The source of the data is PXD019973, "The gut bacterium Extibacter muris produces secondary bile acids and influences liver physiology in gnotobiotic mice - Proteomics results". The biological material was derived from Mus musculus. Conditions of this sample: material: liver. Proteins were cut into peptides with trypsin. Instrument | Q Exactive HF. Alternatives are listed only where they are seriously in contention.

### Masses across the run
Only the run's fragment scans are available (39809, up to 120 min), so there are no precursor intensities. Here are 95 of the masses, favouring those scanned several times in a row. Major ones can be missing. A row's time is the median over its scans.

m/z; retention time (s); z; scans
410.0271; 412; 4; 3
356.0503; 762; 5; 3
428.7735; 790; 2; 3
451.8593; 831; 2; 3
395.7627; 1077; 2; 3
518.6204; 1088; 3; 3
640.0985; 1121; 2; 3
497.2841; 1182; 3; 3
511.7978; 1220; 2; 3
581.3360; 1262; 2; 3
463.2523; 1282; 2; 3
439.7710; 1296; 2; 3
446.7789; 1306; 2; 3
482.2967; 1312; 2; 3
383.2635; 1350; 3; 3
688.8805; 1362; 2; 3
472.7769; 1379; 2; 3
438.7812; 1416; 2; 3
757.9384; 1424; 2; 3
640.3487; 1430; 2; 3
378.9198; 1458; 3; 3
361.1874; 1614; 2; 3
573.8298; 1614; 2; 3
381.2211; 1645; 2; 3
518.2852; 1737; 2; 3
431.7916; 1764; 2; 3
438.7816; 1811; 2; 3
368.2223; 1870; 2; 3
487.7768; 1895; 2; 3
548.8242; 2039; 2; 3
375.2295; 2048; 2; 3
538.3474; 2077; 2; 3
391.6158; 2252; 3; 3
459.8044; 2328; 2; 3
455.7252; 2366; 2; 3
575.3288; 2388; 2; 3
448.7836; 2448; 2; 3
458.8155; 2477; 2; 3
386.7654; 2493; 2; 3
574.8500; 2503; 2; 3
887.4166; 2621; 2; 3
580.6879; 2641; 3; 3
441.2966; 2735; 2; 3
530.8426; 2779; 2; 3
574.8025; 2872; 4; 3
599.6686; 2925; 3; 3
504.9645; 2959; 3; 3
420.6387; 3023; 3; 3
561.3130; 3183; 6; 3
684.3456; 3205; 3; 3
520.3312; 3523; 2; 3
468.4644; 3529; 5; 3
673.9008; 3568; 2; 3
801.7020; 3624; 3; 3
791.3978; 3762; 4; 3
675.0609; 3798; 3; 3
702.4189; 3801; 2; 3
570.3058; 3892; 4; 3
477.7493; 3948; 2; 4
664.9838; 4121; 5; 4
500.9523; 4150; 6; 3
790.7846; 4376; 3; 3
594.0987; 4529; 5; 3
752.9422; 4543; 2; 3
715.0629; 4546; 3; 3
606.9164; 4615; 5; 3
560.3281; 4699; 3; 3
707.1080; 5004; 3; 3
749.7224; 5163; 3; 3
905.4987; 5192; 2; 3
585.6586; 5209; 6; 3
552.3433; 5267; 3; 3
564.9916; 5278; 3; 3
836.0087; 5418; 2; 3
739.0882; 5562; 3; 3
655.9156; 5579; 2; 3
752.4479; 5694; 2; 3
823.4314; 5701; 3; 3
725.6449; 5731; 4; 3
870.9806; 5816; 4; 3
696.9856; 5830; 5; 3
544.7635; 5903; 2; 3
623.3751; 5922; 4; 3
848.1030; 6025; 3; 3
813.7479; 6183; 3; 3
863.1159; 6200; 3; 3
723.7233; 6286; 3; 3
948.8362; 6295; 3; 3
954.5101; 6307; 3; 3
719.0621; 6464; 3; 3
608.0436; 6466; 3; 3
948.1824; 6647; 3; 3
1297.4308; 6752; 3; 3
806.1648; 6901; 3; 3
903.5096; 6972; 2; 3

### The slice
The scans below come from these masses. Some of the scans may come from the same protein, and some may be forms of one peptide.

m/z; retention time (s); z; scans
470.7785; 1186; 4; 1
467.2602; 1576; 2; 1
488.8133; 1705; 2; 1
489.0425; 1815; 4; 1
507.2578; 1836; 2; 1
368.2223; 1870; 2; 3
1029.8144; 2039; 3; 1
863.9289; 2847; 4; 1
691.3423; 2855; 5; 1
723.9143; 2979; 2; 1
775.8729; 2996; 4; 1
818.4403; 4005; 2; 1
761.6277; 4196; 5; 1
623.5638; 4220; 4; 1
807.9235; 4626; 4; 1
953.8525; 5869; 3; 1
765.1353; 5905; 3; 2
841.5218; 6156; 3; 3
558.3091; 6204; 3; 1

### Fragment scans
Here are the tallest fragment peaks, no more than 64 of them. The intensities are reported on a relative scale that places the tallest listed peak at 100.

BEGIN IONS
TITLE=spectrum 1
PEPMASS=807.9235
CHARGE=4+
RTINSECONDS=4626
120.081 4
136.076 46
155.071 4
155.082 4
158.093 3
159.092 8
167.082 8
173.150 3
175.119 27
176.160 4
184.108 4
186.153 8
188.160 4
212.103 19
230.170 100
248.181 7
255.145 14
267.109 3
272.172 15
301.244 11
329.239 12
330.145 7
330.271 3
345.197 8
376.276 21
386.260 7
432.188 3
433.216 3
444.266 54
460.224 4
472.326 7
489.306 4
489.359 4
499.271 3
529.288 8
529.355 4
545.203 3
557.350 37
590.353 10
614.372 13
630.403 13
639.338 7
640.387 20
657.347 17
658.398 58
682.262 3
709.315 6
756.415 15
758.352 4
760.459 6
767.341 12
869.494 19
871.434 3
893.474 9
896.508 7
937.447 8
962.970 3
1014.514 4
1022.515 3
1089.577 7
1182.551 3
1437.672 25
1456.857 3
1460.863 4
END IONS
Peak assignments: 175.119: y1 | 272.172: y2 | 529.288: y4 | 657.347: y5 | 756.415: y6 | 893.474: y7 | 1022.515: y8 | 1182.551: y9 | 1437.672: y12 | 329.239: b1 | 444.266: b2 | 557.350: b3 | 658.398: b4 | 869.494: b6 | 1089.577: b8 | 896.508: b12^2+ | 158.093: y1-NH3 | 255.145: y2-NH3 | 640.387: b4-H2O | 301.244: a1 | 529.355: a3 | 630.403: a4 | 155.082: internal PG | 184.108: internal PN-CO | 212.103: internal PN | 267.109: internal EH | 432.188: internal PNYG | 489.306: internal MK(tmt) | 545.203: internal PGTC(cam)E | 590.353: internal TMK(tmt) | 682.262: internal PGTC(cam)EH | 136.076: imm(Y) | 159.092: imm(W) | 230.170: whole tag
Leading candidate: (tmt)-VDLTPNYGLTMK(tmt)PGTC(cam)EHVQAWPR
Reliability: confident

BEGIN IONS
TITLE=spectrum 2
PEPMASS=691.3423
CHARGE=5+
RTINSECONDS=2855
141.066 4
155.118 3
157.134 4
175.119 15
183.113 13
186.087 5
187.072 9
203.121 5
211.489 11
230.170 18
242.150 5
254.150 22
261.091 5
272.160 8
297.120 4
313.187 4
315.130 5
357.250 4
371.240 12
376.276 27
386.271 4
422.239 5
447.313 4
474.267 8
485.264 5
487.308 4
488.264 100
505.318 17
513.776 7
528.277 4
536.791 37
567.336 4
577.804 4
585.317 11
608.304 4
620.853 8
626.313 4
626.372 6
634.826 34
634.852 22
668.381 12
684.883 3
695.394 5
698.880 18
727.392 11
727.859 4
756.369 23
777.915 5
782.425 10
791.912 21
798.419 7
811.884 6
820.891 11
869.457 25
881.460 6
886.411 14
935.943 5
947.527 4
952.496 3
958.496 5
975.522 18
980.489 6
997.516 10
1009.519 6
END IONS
Peak assignments: 175.119: y1 | 371.240: y3 | 485.264: y9^2+ | 513.776: y10^2+ | 577.804: y11^2+ | 634.826: y12^2+ | 727.859: y14^2+ | 756.369: y15^2+ | 820.891: y16^2+ | 886.411: y17^2+ | 935.943: y18^2+ | 386.271: b1 | 975.522: b6 | 488.264: b6^2+ | 536.791: b7^2+ | 585.317: b8^2+ | 634.852: b9^2+ | 698.880: b10^2+ | 727.392: b11^2+ | 791.912: b12^2+ | 567.336: y5-NH3 | 695.394: y6-NH3 | 881.460: y8-NH3 | 952.496: y9-NH3 | 1009.519: y10-NH3 | 626.313: y12-NH3^2+ | 811.884: y16-H2O^2+ | 422.239: b5-H2O^2+ | 958.496: b6-NH3 | 528.277: b7-NH3^2+ | 947.527: a6 | 186.087: internal QG | 187.072: internal GE | 261.091: internal ME | 297.120: internal QGE-H2O | 315.130: internal QGE | 608.304: internal PPVQGE | 230.170: whole tag
Leading candidate: (tmt)-RPQYSNPPVQGEVMEGADNQGAGEQGRPVR
Reliability: confident

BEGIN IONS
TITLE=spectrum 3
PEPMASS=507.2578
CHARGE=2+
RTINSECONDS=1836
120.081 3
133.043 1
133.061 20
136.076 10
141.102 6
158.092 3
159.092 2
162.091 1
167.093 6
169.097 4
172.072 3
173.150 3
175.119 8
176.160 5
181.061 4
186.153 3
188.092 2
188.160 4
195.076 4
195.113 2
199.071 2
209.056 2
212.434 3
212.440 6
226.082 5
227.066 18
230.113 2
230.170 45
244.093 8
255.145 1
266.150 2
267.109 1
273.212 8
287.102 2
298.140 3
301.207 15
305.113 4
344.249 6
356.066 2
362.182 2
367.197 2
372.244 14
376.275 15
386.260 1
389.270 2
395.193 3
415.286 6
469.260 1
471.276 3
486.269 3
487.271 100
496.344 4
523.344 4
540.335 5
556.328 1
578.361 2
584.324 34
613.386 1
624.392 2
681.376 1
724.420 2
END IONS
Peak assignments: 133.061: y1 | 301.207: b1 | 372.244: b2 | 487.271: b3 | 584.324: b4 | 681.376: b5 | 244.093: y2-H2O | 469.260: b3-H2O | 273.212: a1 | 344.249: a2 | 556.328: a4 | 141.102: internal PA-CO | 169.097: internal PA | 195.113: internal PP | 266.150: internal PPA | 298.140: internal PAE | 395.193: internal PPAE | 230.170: whole tag
Leading candidate: (tmt)-AADPPAEN
Reliability: confident

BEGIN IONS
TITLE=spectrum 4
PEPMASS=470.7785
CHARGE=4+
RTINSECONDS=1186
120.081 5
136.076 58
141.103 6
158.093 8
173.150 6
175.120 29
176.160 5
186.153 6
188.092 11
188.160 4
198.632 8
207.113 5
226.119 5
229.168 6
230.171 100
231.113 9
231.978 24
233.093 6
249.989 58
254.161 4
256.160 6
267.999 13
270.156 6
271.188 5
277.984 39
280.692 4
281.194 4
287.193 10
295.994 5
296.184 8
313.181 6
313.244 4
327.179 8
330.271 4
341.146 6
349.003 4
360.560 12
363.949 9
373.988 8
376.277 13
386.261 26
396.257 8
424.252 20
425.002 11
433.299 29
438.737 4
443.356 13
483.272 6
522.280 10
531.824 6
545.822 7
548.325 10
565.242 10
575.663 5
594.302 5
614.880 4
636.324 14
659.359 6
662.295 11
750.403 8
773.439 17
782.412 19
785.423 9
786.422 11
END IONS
Peak assignments: 376.277: y1 | 433.299: y2 | 548.325: y3 | 773.439: y5 | 270.156: b4^2+ | 327.179: b5^2+ | 750.403: b6 | 483.272: b10^3+ | 659.359: y4-NH3 | 296.184: b2-NH3 | 522.280: b4-NH3 | 636.324: b5-NH3 | 545.822: b7-NH3^2+ | 230.171: whole tag
Leading candidate: RRPENPK(tmt)PQDGK(tmt)
Reliability: confident

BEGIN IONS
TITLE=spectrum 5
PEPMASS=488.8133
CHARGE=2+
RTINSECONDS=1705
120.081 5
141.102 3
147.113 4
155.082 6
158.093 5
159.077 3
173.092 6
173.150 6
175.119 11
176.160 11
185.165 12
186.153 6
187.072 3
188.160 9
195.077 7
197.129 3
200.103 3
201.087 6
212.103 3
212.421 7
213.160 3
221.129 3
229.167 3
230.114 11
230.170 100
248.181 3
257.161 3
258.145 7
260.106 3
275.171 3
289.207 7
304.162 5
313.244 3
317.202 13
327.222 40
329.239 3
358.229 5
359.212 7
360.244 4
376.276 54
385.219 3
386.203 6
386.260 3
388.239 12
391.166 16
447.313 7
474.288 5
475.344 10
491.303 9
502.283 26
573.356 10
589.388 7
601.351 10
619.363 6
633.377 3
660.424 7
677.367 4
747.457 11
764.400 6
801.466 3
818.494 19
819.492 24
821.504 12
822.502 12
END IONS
Peak assignments: nothing assigned
Leading candidate: not identified

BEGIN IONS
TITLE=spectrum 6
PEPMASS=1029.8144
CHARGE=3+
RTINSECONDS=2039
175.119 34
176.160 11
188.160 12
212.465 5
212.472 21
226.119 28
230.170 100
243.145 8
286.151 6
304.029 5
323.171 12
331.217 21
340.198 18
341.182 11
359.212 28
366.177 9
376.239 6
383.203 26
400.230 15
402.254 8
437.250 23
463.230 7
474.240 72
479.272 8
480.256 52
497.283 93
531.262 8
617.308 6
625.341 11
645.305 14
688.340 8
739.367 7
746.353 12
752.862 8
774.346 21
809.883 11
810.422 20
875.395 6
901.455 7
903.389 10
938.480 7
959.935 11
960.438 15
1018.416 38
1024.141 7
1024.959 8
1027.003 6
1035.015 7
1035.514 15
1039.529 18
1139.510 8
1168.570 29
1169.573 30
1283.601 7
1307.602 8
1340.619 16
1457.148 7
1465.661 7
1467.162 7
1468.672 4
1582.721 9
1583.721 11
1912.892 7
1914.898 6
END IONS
Peak assignments: 175.119: y1 | 400.230: y3 | 497.283: y4 | 625.341: y5 | 810.422: y7 | 938.480: y8 | 1039.529: y9 | 1168.570: y10 | 1283.601: y11 | 1340.619: y12 | 1468.672: y13 | 1582.721: y14 | 1035.015: y16^2+ | 359.212: b1 | 474.240: b2 | 531.262: b3 | 645.305: b4 | 774.346: b5 | 903.389: b6 | 1018.416: b7 | 688.340: b8^2+ | 752.862: b9^2+ | 809.883: b10^2+ | 959.935: b13^2+ | 286.151: y2-NH3 | 383.203: y3-NH3 | 479.272: y4-H2O | 480.256: y4-NH3 | 331.217: a1 | 617.308: a4 | 746.353: a5 | 875.395: a6 | 226.119: internal QP | 323.171: internal QPP | 230.170: whole tag | 960.438: b13^2+ M+1 | 1035.514: y16^2+ M+1 | 1169.573: y10 M+1 | 1583.721: y14 M+1
Leading candidate: (tmt)-EDGNEEDK(tmt)ENQGDETQGQQPPQR with an M+1 precursor
Reliability: fairly confident

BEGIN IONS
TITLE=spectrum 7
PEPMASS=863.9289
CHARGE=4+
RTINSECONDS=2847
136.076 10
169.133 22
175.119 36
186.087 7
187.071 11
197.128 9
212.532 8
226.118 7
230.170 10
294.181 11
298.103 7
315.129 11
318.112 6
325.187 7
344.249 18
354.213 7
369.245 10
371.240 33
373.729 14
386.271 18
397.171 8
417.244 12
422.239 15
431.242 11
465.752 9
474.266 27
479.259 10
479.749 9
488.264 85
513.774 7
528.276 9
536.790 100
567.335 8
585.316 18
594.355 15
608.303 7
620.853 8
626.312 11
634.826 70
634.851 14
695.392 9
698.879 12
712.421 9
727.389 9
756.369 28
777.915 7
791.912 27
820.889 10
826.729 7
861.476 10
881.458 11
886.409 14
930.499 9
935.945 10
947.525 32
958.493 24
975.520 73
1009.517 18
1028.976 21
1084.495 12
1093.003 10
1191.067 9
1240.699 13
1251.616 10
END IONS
Same neutral mass as scan 2, in a different charge state and at about the same time. Recurring here: scan 2's y1, y3, y10^2+, y12^2+, y15^2+, y16^2+, y17^2+ and y18^2+.
Peak assignments: 175.119: y1 | 371.240: y3 | 712.421: y6 | 513.774: y10^2+ | 634.826: y12^2+ | 756.369: y15^2+ | 820.889: y16^2+ | 886.409: y17^2+ | 935.945: y18^2+ | 1028.976: y20^2+ | 1093.003: y21^2+ | 1191.067: y23^2+ | 826.729: y24^3+ | 386.271: b1 | 861.476: b5 | 431.242: b5^2+ | 975.520: b6 | 488.264: b6^2+ | 536.790: b7^2+ | 585.316: b8^2+ | 634.851: b9^2+ | 698.879: b10^2+ | 727.389: b11^2+ | 791.912: b12^2+ | 354.213: y3-NH3 | 567.335: y5-NH3 | 695.392: y6-NH3 | 881.458: y8-NH3 | 1009.517: y10-NH3 | 1251.616: y12-NH3 | 626.312: y12-NH3^2+ | 1084.495: y21-NH3^2+ | 594.355: b3-NH3 | 422.239: b5-H2O^2+ | 958.493: b6-NH3 | 479.259: b6-H2O^2+ | 479.749: b6-NH3^2+ | 528.276: b7-NH3^2+ | 947.525: a6 | 169.133: internal PV-CO | 186.087: internal QG | 187.071: internal GE | 197.128: internal PV | 226.118: internal PQ | 294.181: internal PPV | 315.129: internal QGE | 318.112: internal MEG | 325.187: internal PVQ | 608.303: internal PPVQGE | 136.076: imm(Y) | 230.170: whole tag
Leading candidate: (tmt)-RPQYSNPPVQGEVMEGADNQGAGEQGRPVR
Reliability: confident

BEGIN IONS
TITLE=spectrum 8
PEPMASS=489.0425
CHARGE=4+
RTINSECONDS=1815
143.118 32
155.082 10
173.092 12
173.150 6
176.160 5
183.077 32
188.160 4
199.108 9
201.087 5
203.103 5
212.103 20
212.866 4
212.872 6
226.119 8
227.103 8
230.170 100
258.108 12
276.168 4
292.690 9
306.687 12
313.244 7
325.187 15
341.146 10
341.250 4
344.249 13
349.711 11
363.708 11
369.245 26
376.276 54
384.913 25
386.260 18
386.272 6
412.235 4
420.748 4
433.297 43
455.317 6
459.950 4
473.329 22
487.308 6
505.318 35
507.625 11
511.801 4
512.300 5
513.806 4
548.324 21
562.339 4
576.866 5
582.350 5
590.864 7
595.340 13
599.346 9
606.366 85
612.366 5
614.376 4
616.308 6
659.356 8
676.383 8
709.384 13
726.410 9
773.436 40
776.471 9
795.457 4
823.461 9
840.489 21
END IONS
Against scan 4, the neutral mass is about 73.06 Da heavier. Shared peaks include scan 4's y1, y2, y3 and y5. Shifted by that mass, divided by the ion's charge: that scan's b4^2+ to 306.687 (b3^2+ here), b5^2+ to 363.708 (b4^2+ here), b6 to 823.461 (b5 here), b10^3+ to 507.625 (b9^3+ here).
Peak assignments: 376.276: y1 | 433.297: y2 | 548.324: y3 | 676.383: y4 | 773.436: y5 | 614.376: y7^2+ | 386.272: b1 | 612.366: b3 | 306.687: b3^2+ | 726.410: b4 | 363.708: b4^2+ | 823.461: b5 | 412.235: b5^2+ | 590.864: b6^2+ | 507.625: b9^3+ | 659.356: y4-NH3 | 595.340: b3-NH3 | 709.384: b4-NH3 | 582.350: b6-NH3^2+ | 341.146: internal PEN | 795.457: internal PENPK(tmt) | 230.170: whole tag
Leading candidate: (tmt)-RPENPK(tmt)PQDGK(tmt)
Reliability: confident

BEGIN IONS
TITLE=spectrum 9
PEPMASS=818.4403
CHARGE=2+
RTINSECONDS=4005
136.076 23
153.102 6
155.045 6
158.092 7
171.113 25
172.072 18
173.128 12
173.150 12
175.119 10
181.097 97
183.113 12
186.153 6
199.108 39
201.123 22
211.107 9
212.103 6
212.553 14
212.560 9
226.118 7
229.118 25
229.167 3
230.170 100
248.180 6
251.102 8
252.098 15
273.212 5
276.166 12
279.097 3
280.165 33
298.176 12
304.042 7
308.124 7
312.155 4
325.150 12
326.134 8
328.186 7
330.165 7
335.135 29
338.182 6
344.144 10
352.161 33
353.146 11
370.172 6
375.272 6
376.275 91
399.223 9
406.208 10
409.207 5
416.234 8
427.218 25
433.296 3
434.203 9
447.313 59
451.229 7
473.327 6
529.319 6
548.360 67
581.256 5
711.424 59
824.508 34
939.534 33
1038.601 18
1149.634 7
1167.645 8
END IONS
Peak assignments: 376.275: y1 | 447.313: y2 | 548.360: y3 | 711.424: y4 | 824.508: y5 | 939.534: y6 | 1038.601: y7 | 1167.645: y8 | 172.072: b2 | 370.172: b4 | 1149.634: y8-H2O | 155.045: b2-NH3 | 252.098: b3-NH3 | 352.161: b4-H2O | 353.146: b4-NH3 | 451.229: b5-H2O | 581.256: b6-NH3 | 171.113: internal PT-CO | 173.128: internal TV-CO | 181.097: internal PT-H2O | 183.113: internal TV-H2O | 199.108: internal PT | 201.123: internal TV | 211.107: internal VE-H2O | 212.103: internal NP | 229.118: internal VE | 280.165: internal PTV-H2O | 298.176: internal PTV | 312.155: internal TVE-H2O | 326.134: internal EVD-H2O | 328.186: internal VEV | 330.165: internal TVE | 344.144: internal EVD | 427.218: internal PTVE | 136.076: imm(Y) | 230.170: whole tag
Leading candidate: GNPTVEVDLYTAK(tmt)
Reliability: confident

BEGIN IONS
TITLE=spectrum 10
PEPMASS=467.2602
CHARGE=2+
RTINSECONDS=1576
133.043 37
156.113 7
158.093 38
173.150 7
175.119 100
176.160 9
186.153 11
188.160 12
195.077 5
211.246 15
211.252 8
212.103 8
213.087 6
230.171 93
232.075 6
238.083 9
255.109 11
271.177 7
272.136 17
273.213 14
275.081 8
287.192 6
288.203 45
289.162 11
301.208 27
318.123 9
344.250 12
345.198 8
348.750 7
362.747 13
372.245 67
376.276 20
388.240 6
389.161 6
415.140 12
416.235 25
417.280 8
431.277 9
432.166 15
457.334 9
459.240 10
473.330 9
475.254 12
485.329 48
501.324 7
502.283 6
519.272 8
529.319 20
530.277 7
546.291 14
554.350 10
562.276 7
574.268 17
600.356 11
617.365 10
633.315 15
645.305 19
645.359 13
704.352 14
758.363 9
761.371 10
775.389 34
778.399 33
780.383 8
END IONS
Peak assignments: 175.119: y1 | 289.162: y2 | 287.192: b1 | 475.254: b3 | 546.291: b4 | 645.359: b5 | 158.093: y1-NH3 | 272.136: y2-NH3 | 617.365: a5 | 230.171: whole tag
Leading candidate: (tmt)-GGMAVNR
Reliability: tentative

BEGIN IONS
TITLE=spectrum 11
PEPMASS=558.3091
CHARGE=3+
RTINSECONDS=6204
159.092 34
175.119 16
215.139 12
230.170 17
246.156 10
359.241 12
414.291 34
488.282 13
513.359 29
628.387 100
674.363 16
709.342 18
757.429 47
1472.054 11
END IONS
Peak assignments: 175.119: y1 | 246.156: y2 | 359.241: y3 | 488.282: y4 | 674.363: y5 | 414.291: b2 | 513.359: b3 | 628.387: b4 | 757.429: b5 | 159.092: imm(W) | 230.170: whole tag
Leading candidate: (tmt)-ALVDELEWEIAR
Reliability: confident

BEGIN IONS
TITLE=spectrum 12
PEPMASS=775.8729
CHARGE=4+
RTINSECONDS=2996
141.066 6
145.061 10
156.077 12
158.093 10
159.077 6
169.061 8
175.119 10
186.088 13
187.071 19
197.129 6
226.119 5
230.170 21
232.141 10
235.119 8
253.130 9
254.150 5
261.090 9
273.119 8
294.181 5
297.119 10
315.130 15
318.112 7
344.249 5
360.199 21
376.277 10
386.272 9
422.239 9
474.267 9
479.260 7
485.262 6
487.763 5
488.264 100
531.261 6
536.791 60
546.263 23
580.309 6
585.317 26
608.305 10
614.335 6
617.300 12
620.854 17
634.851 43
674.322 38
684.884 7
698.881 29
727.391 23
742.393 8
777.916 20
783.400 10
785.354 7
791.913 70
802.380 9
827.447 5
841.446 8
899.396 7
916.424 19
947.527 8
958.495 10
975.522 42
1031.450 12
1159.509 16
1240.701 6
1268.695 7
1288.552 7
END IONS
Against scan 2, this peptide measures about 352.21 Da lighter. Shared peaks include scan 2's b6^2+, b7^2+, b8^2+, b9^2+, b10^2+, b11^2+, b12^2+ and y1.
Peak assignments: 175.119: y1 | 232.141: y2 | 360.199: y3 | 546.263: y5 | 617.300: y6 | 674.322: y7 | 802.380: y8 | 916.424: y9 | 1031.450: y10 | 1159.509: y12 | 1288.552: y13 | 386.272: b1 | 975.522: b6 | 488.264: b6^2+ | 536.791: b7^2+ | 585.317: b8^2+ | 1268.695: b9 | 634.851: b9^2+ | 698.881: b10^2+ | 727.391: b11^2+ | 791.913: b12^2+ | 841.446: b13^2+ | 158.093: y1-NH3 | 785.354: y8-NH3 | 899.396: y9-NH3 | 422.239: b5-H2O^2+ | 958.495: b6-NH3 | 479.260: b6-H2O^2+ | 783.400: b12-NH3^2+ | 947.527: a6 | 1240.701: a9 | 159.077: internal GE-CO | 169.061: internal GE-H2O | 186.088: internal QG | 187.071: internal GE | 197.129: internal PV | 226.119: internal PQ | 261.090: internal ME | 294.181: internal PPV | 297.119: internal QGE-H2O | 315.130: internal QGE | 318.112: internal MEG | 608.305: internal PPVQGE | 230.170: whole tag
Leading candidate: (tmt)-RPQYSNPPVQGEVMEGADNQGAGEQGR
Reliability: confident

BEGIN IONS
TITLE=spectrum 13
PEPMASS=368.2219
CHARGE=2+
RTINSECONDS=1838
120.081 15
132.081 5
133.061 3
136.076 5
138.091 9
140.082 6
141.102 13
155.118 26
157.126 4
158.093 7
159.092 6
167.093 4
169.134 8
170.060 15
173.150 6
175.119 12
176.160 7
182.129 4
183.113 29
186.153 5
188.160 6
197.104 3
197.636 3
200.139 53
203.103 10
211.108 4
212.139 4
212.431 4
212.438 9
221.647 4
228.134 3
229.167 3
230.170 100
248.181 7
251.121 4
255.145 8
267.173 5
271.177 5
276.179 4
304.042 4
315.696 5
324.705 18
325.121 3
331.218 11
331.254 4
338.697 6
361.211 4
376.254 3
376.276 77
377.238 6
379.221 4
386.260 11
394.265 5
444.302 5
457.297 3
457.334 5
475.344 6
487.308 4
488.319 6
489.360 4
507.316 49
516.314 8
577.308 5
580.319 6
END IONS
Peak assignments: nothing assigned
Leading candidate: unidentified

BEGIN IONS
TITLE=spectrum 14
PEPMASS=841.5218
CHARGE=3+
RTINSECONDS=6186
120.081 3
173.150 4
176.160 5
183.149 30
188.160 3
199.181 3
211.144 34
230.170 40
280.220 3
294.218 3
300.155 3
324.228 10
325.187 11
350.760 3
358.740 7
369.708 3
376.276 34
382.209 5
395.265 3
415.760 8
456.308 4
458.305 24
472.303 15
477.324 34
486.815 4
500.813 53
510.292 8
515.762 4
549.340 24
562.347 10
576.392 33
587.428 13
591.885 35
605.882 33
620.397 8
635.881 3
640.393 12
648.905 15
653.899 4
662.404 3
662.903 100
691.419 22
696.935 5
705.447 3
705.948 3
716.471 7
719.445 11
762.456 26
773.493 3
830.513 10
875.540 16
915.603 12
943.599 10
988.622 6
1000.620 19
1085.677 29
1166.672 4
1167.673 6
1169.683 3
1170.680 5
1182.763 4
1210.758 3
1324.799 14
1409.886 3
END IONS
Peak assignments: 376.276: y1 | 477.324: y2 | 576.392: y3 | 691.419: y4 | 762.456: y5 | 875.540: y6 | 988.622: y7 | 1085.677: y8 | 587.428: b1 | 294.218: b1^2+ | 716.471: b2 | 358.740: b2^2+ | 773.493: b3 | 830.513: b4 | 415.760: b4^2+ | 943.599: b5 | 472.303: b5^2+ | 1000.620: b6 | 500.813: b6^2+ | 549.340: b7^2+ | 1210.758: b8 | 605.882: b8^2+ | 1324.799: b9 | 662.903: b9^2+ | 719.445: b10^2+ | 653.899: b9-H2O^2+ | 915.603: a5 | 1182.763: a8 | 183.149: internal PL-CO | 211.144: internal PL | 300.155: internal LAD | 324.228: internal IPL | 325.187: internal PLN | 382.209: internal GPLN | 395.265: internal PLLA | 510.292: internal PLLAD | 230.170: whole tag
Leading candidate: (tmt)-K(tmt)EGGLGPLNIPLLADVTK(tmt)
Reliability: confident

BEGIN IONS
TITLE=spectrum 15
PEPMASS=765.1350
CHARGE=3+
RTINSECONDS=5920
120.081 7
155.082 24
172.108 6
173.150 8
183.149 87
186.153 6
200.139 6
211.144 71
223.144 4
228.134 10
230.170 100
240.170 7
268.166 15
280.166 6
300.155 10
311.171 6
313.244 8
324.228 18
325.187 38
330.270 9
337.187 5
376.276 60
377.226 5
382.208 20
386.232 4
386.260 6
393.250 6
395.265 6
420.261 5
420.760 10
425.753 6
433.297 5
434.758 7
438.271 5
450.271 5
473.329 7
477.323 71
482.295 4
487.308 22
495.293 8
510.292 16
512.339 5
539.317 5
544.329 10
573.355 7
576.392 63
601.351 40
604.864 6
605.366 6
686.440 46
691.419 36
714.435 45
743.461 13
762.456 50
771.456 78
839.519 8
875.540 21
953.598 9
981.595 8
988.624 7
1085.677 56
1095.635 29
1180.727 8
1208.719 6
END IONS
Compared with scan 14, the neutral mass is about 229.16 Da lighter. Recurring here: that scan's y1, y2, y3, y4, y5, y6, y7 and y8. Moved by the same mass: that scan's b2 to 487.308, b3 to 544.329, b4 to 601.351, b5 to 714.435, b6 to 771.456.
Peak assignments: 376.276: y1 | 477.323: y2 | 576.392: y3 | 691.419: y4 | 762.456: y5 | 875.540: y6 | 438.271: y6^2+ | 988.624: y7 | 1085.677: y8 | 487.308: b2 | 544.329: b3 | 601.351: b4 | 714.435: b5 | 771.456: b6 | 386.232: b6^2+ | 434.758: b7^2+ | 981.595: b8 | 1095.635: b9 | 1208.719: b10 | 604.864: b10^2+ | 377.226: b6-H2O^2+ | 425.753: b7-H2O^2+ | 482.295: b8-H2O^2+ | 539.317: b9-H2O^2+ | 330.270: a1 | 573.355: a4 | 686.440: a5 | 743.461: a6 | 953.598: a8 | 1180.727: a10 | 155.082: internal GP | 183.149: internal PL-CO | 200.139: internal LN-CO | 211.144: internal PL | 228.134: internal LN | 268.166: internal LGP | 300.155: internal LAD | 324.228: internal IPL | 325.187: internal PLN | 382.208: internal GPLN | 395.265: internal PLLA | 510.292: internal PLLAD | 230.170: whole tag | 605.366: b10^2+ M+1
Leading candidate: K(tmt)EGGLGPLNIPLLADVTK(tmt)
Reliability: confident

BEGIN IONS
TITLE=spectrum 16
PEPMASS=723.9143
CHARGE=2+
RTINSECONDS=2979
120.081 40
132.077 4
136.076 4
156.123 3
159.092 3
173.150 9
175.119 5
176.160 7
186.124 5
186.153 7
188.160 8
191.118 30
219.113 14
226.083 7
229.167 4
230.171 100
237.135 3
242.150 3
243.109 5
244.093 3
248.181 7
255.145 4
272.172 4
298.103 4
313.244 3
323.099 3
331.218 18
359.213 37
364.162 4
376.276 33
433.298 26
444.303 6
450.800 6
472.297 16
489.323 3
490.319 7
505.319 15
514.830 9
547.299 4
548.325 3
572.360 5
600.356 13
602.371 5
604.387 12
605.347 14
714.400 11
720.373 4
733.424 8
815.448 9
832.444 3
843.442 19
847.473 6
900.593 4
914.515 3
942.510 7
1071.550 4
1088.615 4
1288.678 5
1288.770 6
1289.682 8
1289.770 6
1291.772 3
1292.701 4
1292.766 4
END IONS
Peak assignments: 376.276: y1 | 505.319: y2 | 604.387: y3 | 733.424: y4 | 847.473: y5 | 1088.615: y7 | 359.213: b1 | 472.297: b2 | 600.356: b3 | 714.400: b4 | 843.442: b5 | 942.510: b6 | 1071.550: b7 | 331.218: a1 | 444.303: a2 | 572.360: a3 | 815.448: a5 | 914.515: a6 | 230.171: whole tag
Leading candidate: (tmt)-ELQNEVEK(tmt)
Reliability: confident

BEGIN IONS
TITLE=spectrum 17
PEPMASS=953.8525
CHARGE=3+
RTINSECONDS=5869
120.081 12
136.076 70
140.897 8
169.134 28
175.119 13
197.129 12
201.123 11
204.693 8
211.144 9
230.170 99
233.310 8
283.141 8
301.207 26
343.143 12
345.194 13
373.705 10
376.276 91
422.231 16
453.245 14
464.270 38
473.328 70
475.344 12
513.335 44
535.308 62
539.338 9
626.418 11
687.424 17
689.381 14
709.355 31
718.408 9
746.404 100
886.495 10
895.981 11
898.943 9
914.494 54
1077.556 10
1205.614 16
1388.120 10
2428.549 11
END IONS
Peak assignments: 376.276: y1 | 513.335: y2 | 626.418: y3 | 301.207: b1 | 464.270: b2 | 535.308: b3 | 689.381: b5 | 746.404: b6 | 914.494: b8 | 1077.556: b9 | 1205.614: b10 | 718.408: a6 | 886.495: a8 | 169.134: internal PV-CO | 197.129: internal PV | 283.141: internal APGG | 120.081: imm(F) | 136.076: imm(Y) | 230.170: whole tag
Leading candidate: (tmt)-AYAPGGPAYQPVVEAFGTDILHK(tmt)
Reliability: confident

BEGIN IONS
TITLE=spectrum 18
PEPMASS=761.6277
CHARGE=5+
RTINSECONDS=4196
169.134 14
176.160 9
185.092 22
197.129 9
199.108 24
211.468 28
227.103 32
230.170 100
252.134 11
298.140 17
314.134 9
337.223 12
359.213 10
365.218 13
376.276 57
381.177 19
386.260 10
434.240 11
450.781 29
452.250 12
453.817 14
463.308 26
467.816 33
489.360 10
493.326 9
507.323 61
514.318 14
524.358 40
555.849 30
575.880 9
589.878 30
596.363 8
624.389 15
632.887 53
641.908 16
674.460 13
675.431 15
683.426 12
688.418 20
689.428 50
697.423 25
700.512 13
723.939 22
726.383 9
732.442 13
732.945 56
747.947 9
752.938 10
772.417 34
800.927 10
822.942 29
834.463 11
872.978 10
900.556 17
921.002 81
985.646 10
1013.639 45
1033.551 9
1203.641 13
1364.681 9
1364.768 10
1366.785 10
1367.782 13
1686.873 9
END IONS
Peak assignments: 376.276: y1 | 463.308: y2 | 1203.641: y10 | 772.417: y13^2+ | 822.942: y14^2+ | 921.002: y16^2+ | 674.460: b2 | 386.260: b3^2+ | 900.556: b4 | 450.781: b4^2+ | 1013.639: b5 | 507.323: b5^2+ | 555.849: b6^2+ | 632.887: b8^2+ | 689.428: b9^2+ | 732.945: b10^2+ | 452.250: y7-NH3^2+ | 723.939: b10-H2O^2+ | 985.646: a5 | 169.134: internal PV-CO | 185.092: internal SP | 197.129: internal PV | 199.108: internal TP | 227.103: internal PE | 252.134: internal PPG | 298.140: internal PEA | 314.134: internal SPE | 365.218: internal LPPG | 230.170: whole tag
Leading candidate: (tmt)-SK(tmt)PELPPGLSPEATTPVTPSRPEGGETGLSK(tmt)
Reliability: fairly confident

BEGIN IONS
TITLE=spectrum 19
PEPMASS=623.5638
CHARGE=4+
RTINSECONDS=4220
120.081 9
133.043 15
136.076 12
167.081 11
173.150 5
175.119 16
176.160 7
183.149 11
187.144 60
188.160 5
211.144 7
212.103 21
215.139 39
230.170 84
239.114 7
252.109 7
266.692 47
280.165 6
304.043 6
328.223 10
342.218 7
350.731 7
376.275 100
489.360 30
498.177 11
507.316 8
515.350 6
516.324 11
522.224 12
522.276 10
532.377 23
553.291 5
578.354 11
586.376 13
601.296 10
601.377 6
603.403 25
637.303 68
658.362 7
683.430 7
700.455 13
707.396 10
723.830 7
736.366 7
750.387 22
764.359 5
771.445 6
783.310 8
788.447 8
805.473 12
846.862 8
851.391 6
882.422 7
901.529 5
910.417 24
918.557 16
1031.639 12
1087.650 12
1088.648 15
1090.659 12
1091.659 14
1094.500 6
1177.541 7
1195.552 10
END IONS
Peak assignments: 376.275: y1 | 489.360: y2 | 603.403: y3 | 700.455: y4 | 350.731: y4^2+ | 522.276: b2 | 637.303: b3 | 750.387: b4 | 910.417: b5 | 1094.500: b7 | 1195.552: b8 | 723.830: b10^2+ | 846.862: b12^2+ | 586.376: y3-NH3 | 683.430: y4-NH3 | 342.218: y4-NH3^2+ | 1177.541: b8-H2O | 882.422: a5 | 498.177: internal HNMD | 133.043: imm(C(cam)) | 136.076: imm(Y) | 230.170: whole tag
Leading candidate: (tmt)-YEDIC(cam)PSTHNMDVPNIK(tmt)
Reliability: confident

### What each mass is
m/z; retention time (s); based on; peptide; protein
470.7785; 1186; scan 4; RRPENPK(tmt)PQDGK(tmt); Ybx1
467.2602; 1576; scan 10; (tmt)-GGMAVNR (uncertain); Coasy, if the peptide is right
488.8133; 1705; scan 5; unassigned; -
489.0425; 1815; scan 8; (tmt)-RPENPK(tmt)PQDGK(tmt); Ybx1
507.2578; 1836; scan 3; (tmt)-AADPPAEN; Ybx1
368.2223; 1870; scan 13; unassigned; -
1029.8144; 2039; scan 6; (tmt)-EDGNEEDK(tmt)ENQGDETQGQQPPQR with an M+1 precursor; Ybx1
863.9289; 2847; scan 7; (tmt)-RPQYSNPPVQGEVMEGADNQGAGEQGRPVR; Ybx1
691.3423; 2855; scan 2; (tmt)-RPQYSNPPVQGEVMEGADNQGAGEQGRPVR; Ybx1
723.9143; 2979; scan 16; (tmt)-ELQNEVEK(tmt); Pabpn1
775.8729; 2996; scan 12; (tmt)-RPQYSNPPVQGEVMEGADNQGAGEQGR; Ybx1
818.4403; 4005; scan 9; GNPTVEVDLYTAK(tmt); Eno1 (or a close relative)
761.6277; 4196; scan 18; (tmt)-SK(tmt)PELPPGLSPEATTPVTPSRPEGGETGLSK(tmt); Pym1
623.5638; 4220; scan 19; (tmt)-YEDIC(cam)PSTHNMDVPNIK(tmt); Eif5a (or a close relative)
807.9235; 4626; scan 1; (tmt)-VDLTPNYGLTMK(tmt)PGTC(cam)EHVQAWPR; Cyp1a2
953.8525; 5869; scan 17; (tmt)-AYAPGGPAYQPVVEAFGTDILHK(tmt); Coasy
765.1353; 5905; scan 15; K(tmt)EGGLGPLNIPLLADVTK(tmt); Prdx2
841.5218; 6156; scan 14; (tmt)-K(tmt)EGGLGPLNIPLLADVTK(tmt); Prdx2
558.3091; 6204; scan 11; (tmt)-ALVDELEWEIAR; Cnpy2

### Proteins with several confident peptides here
- Scans 2, 3, 4, 6, 7, 8 and 12: 6 peptides of Y-box-binding protein 1 (Ybx1, P62960). These scans cover residues 203-232, 255-277, 288-299 and 303-310 of its 322 residues.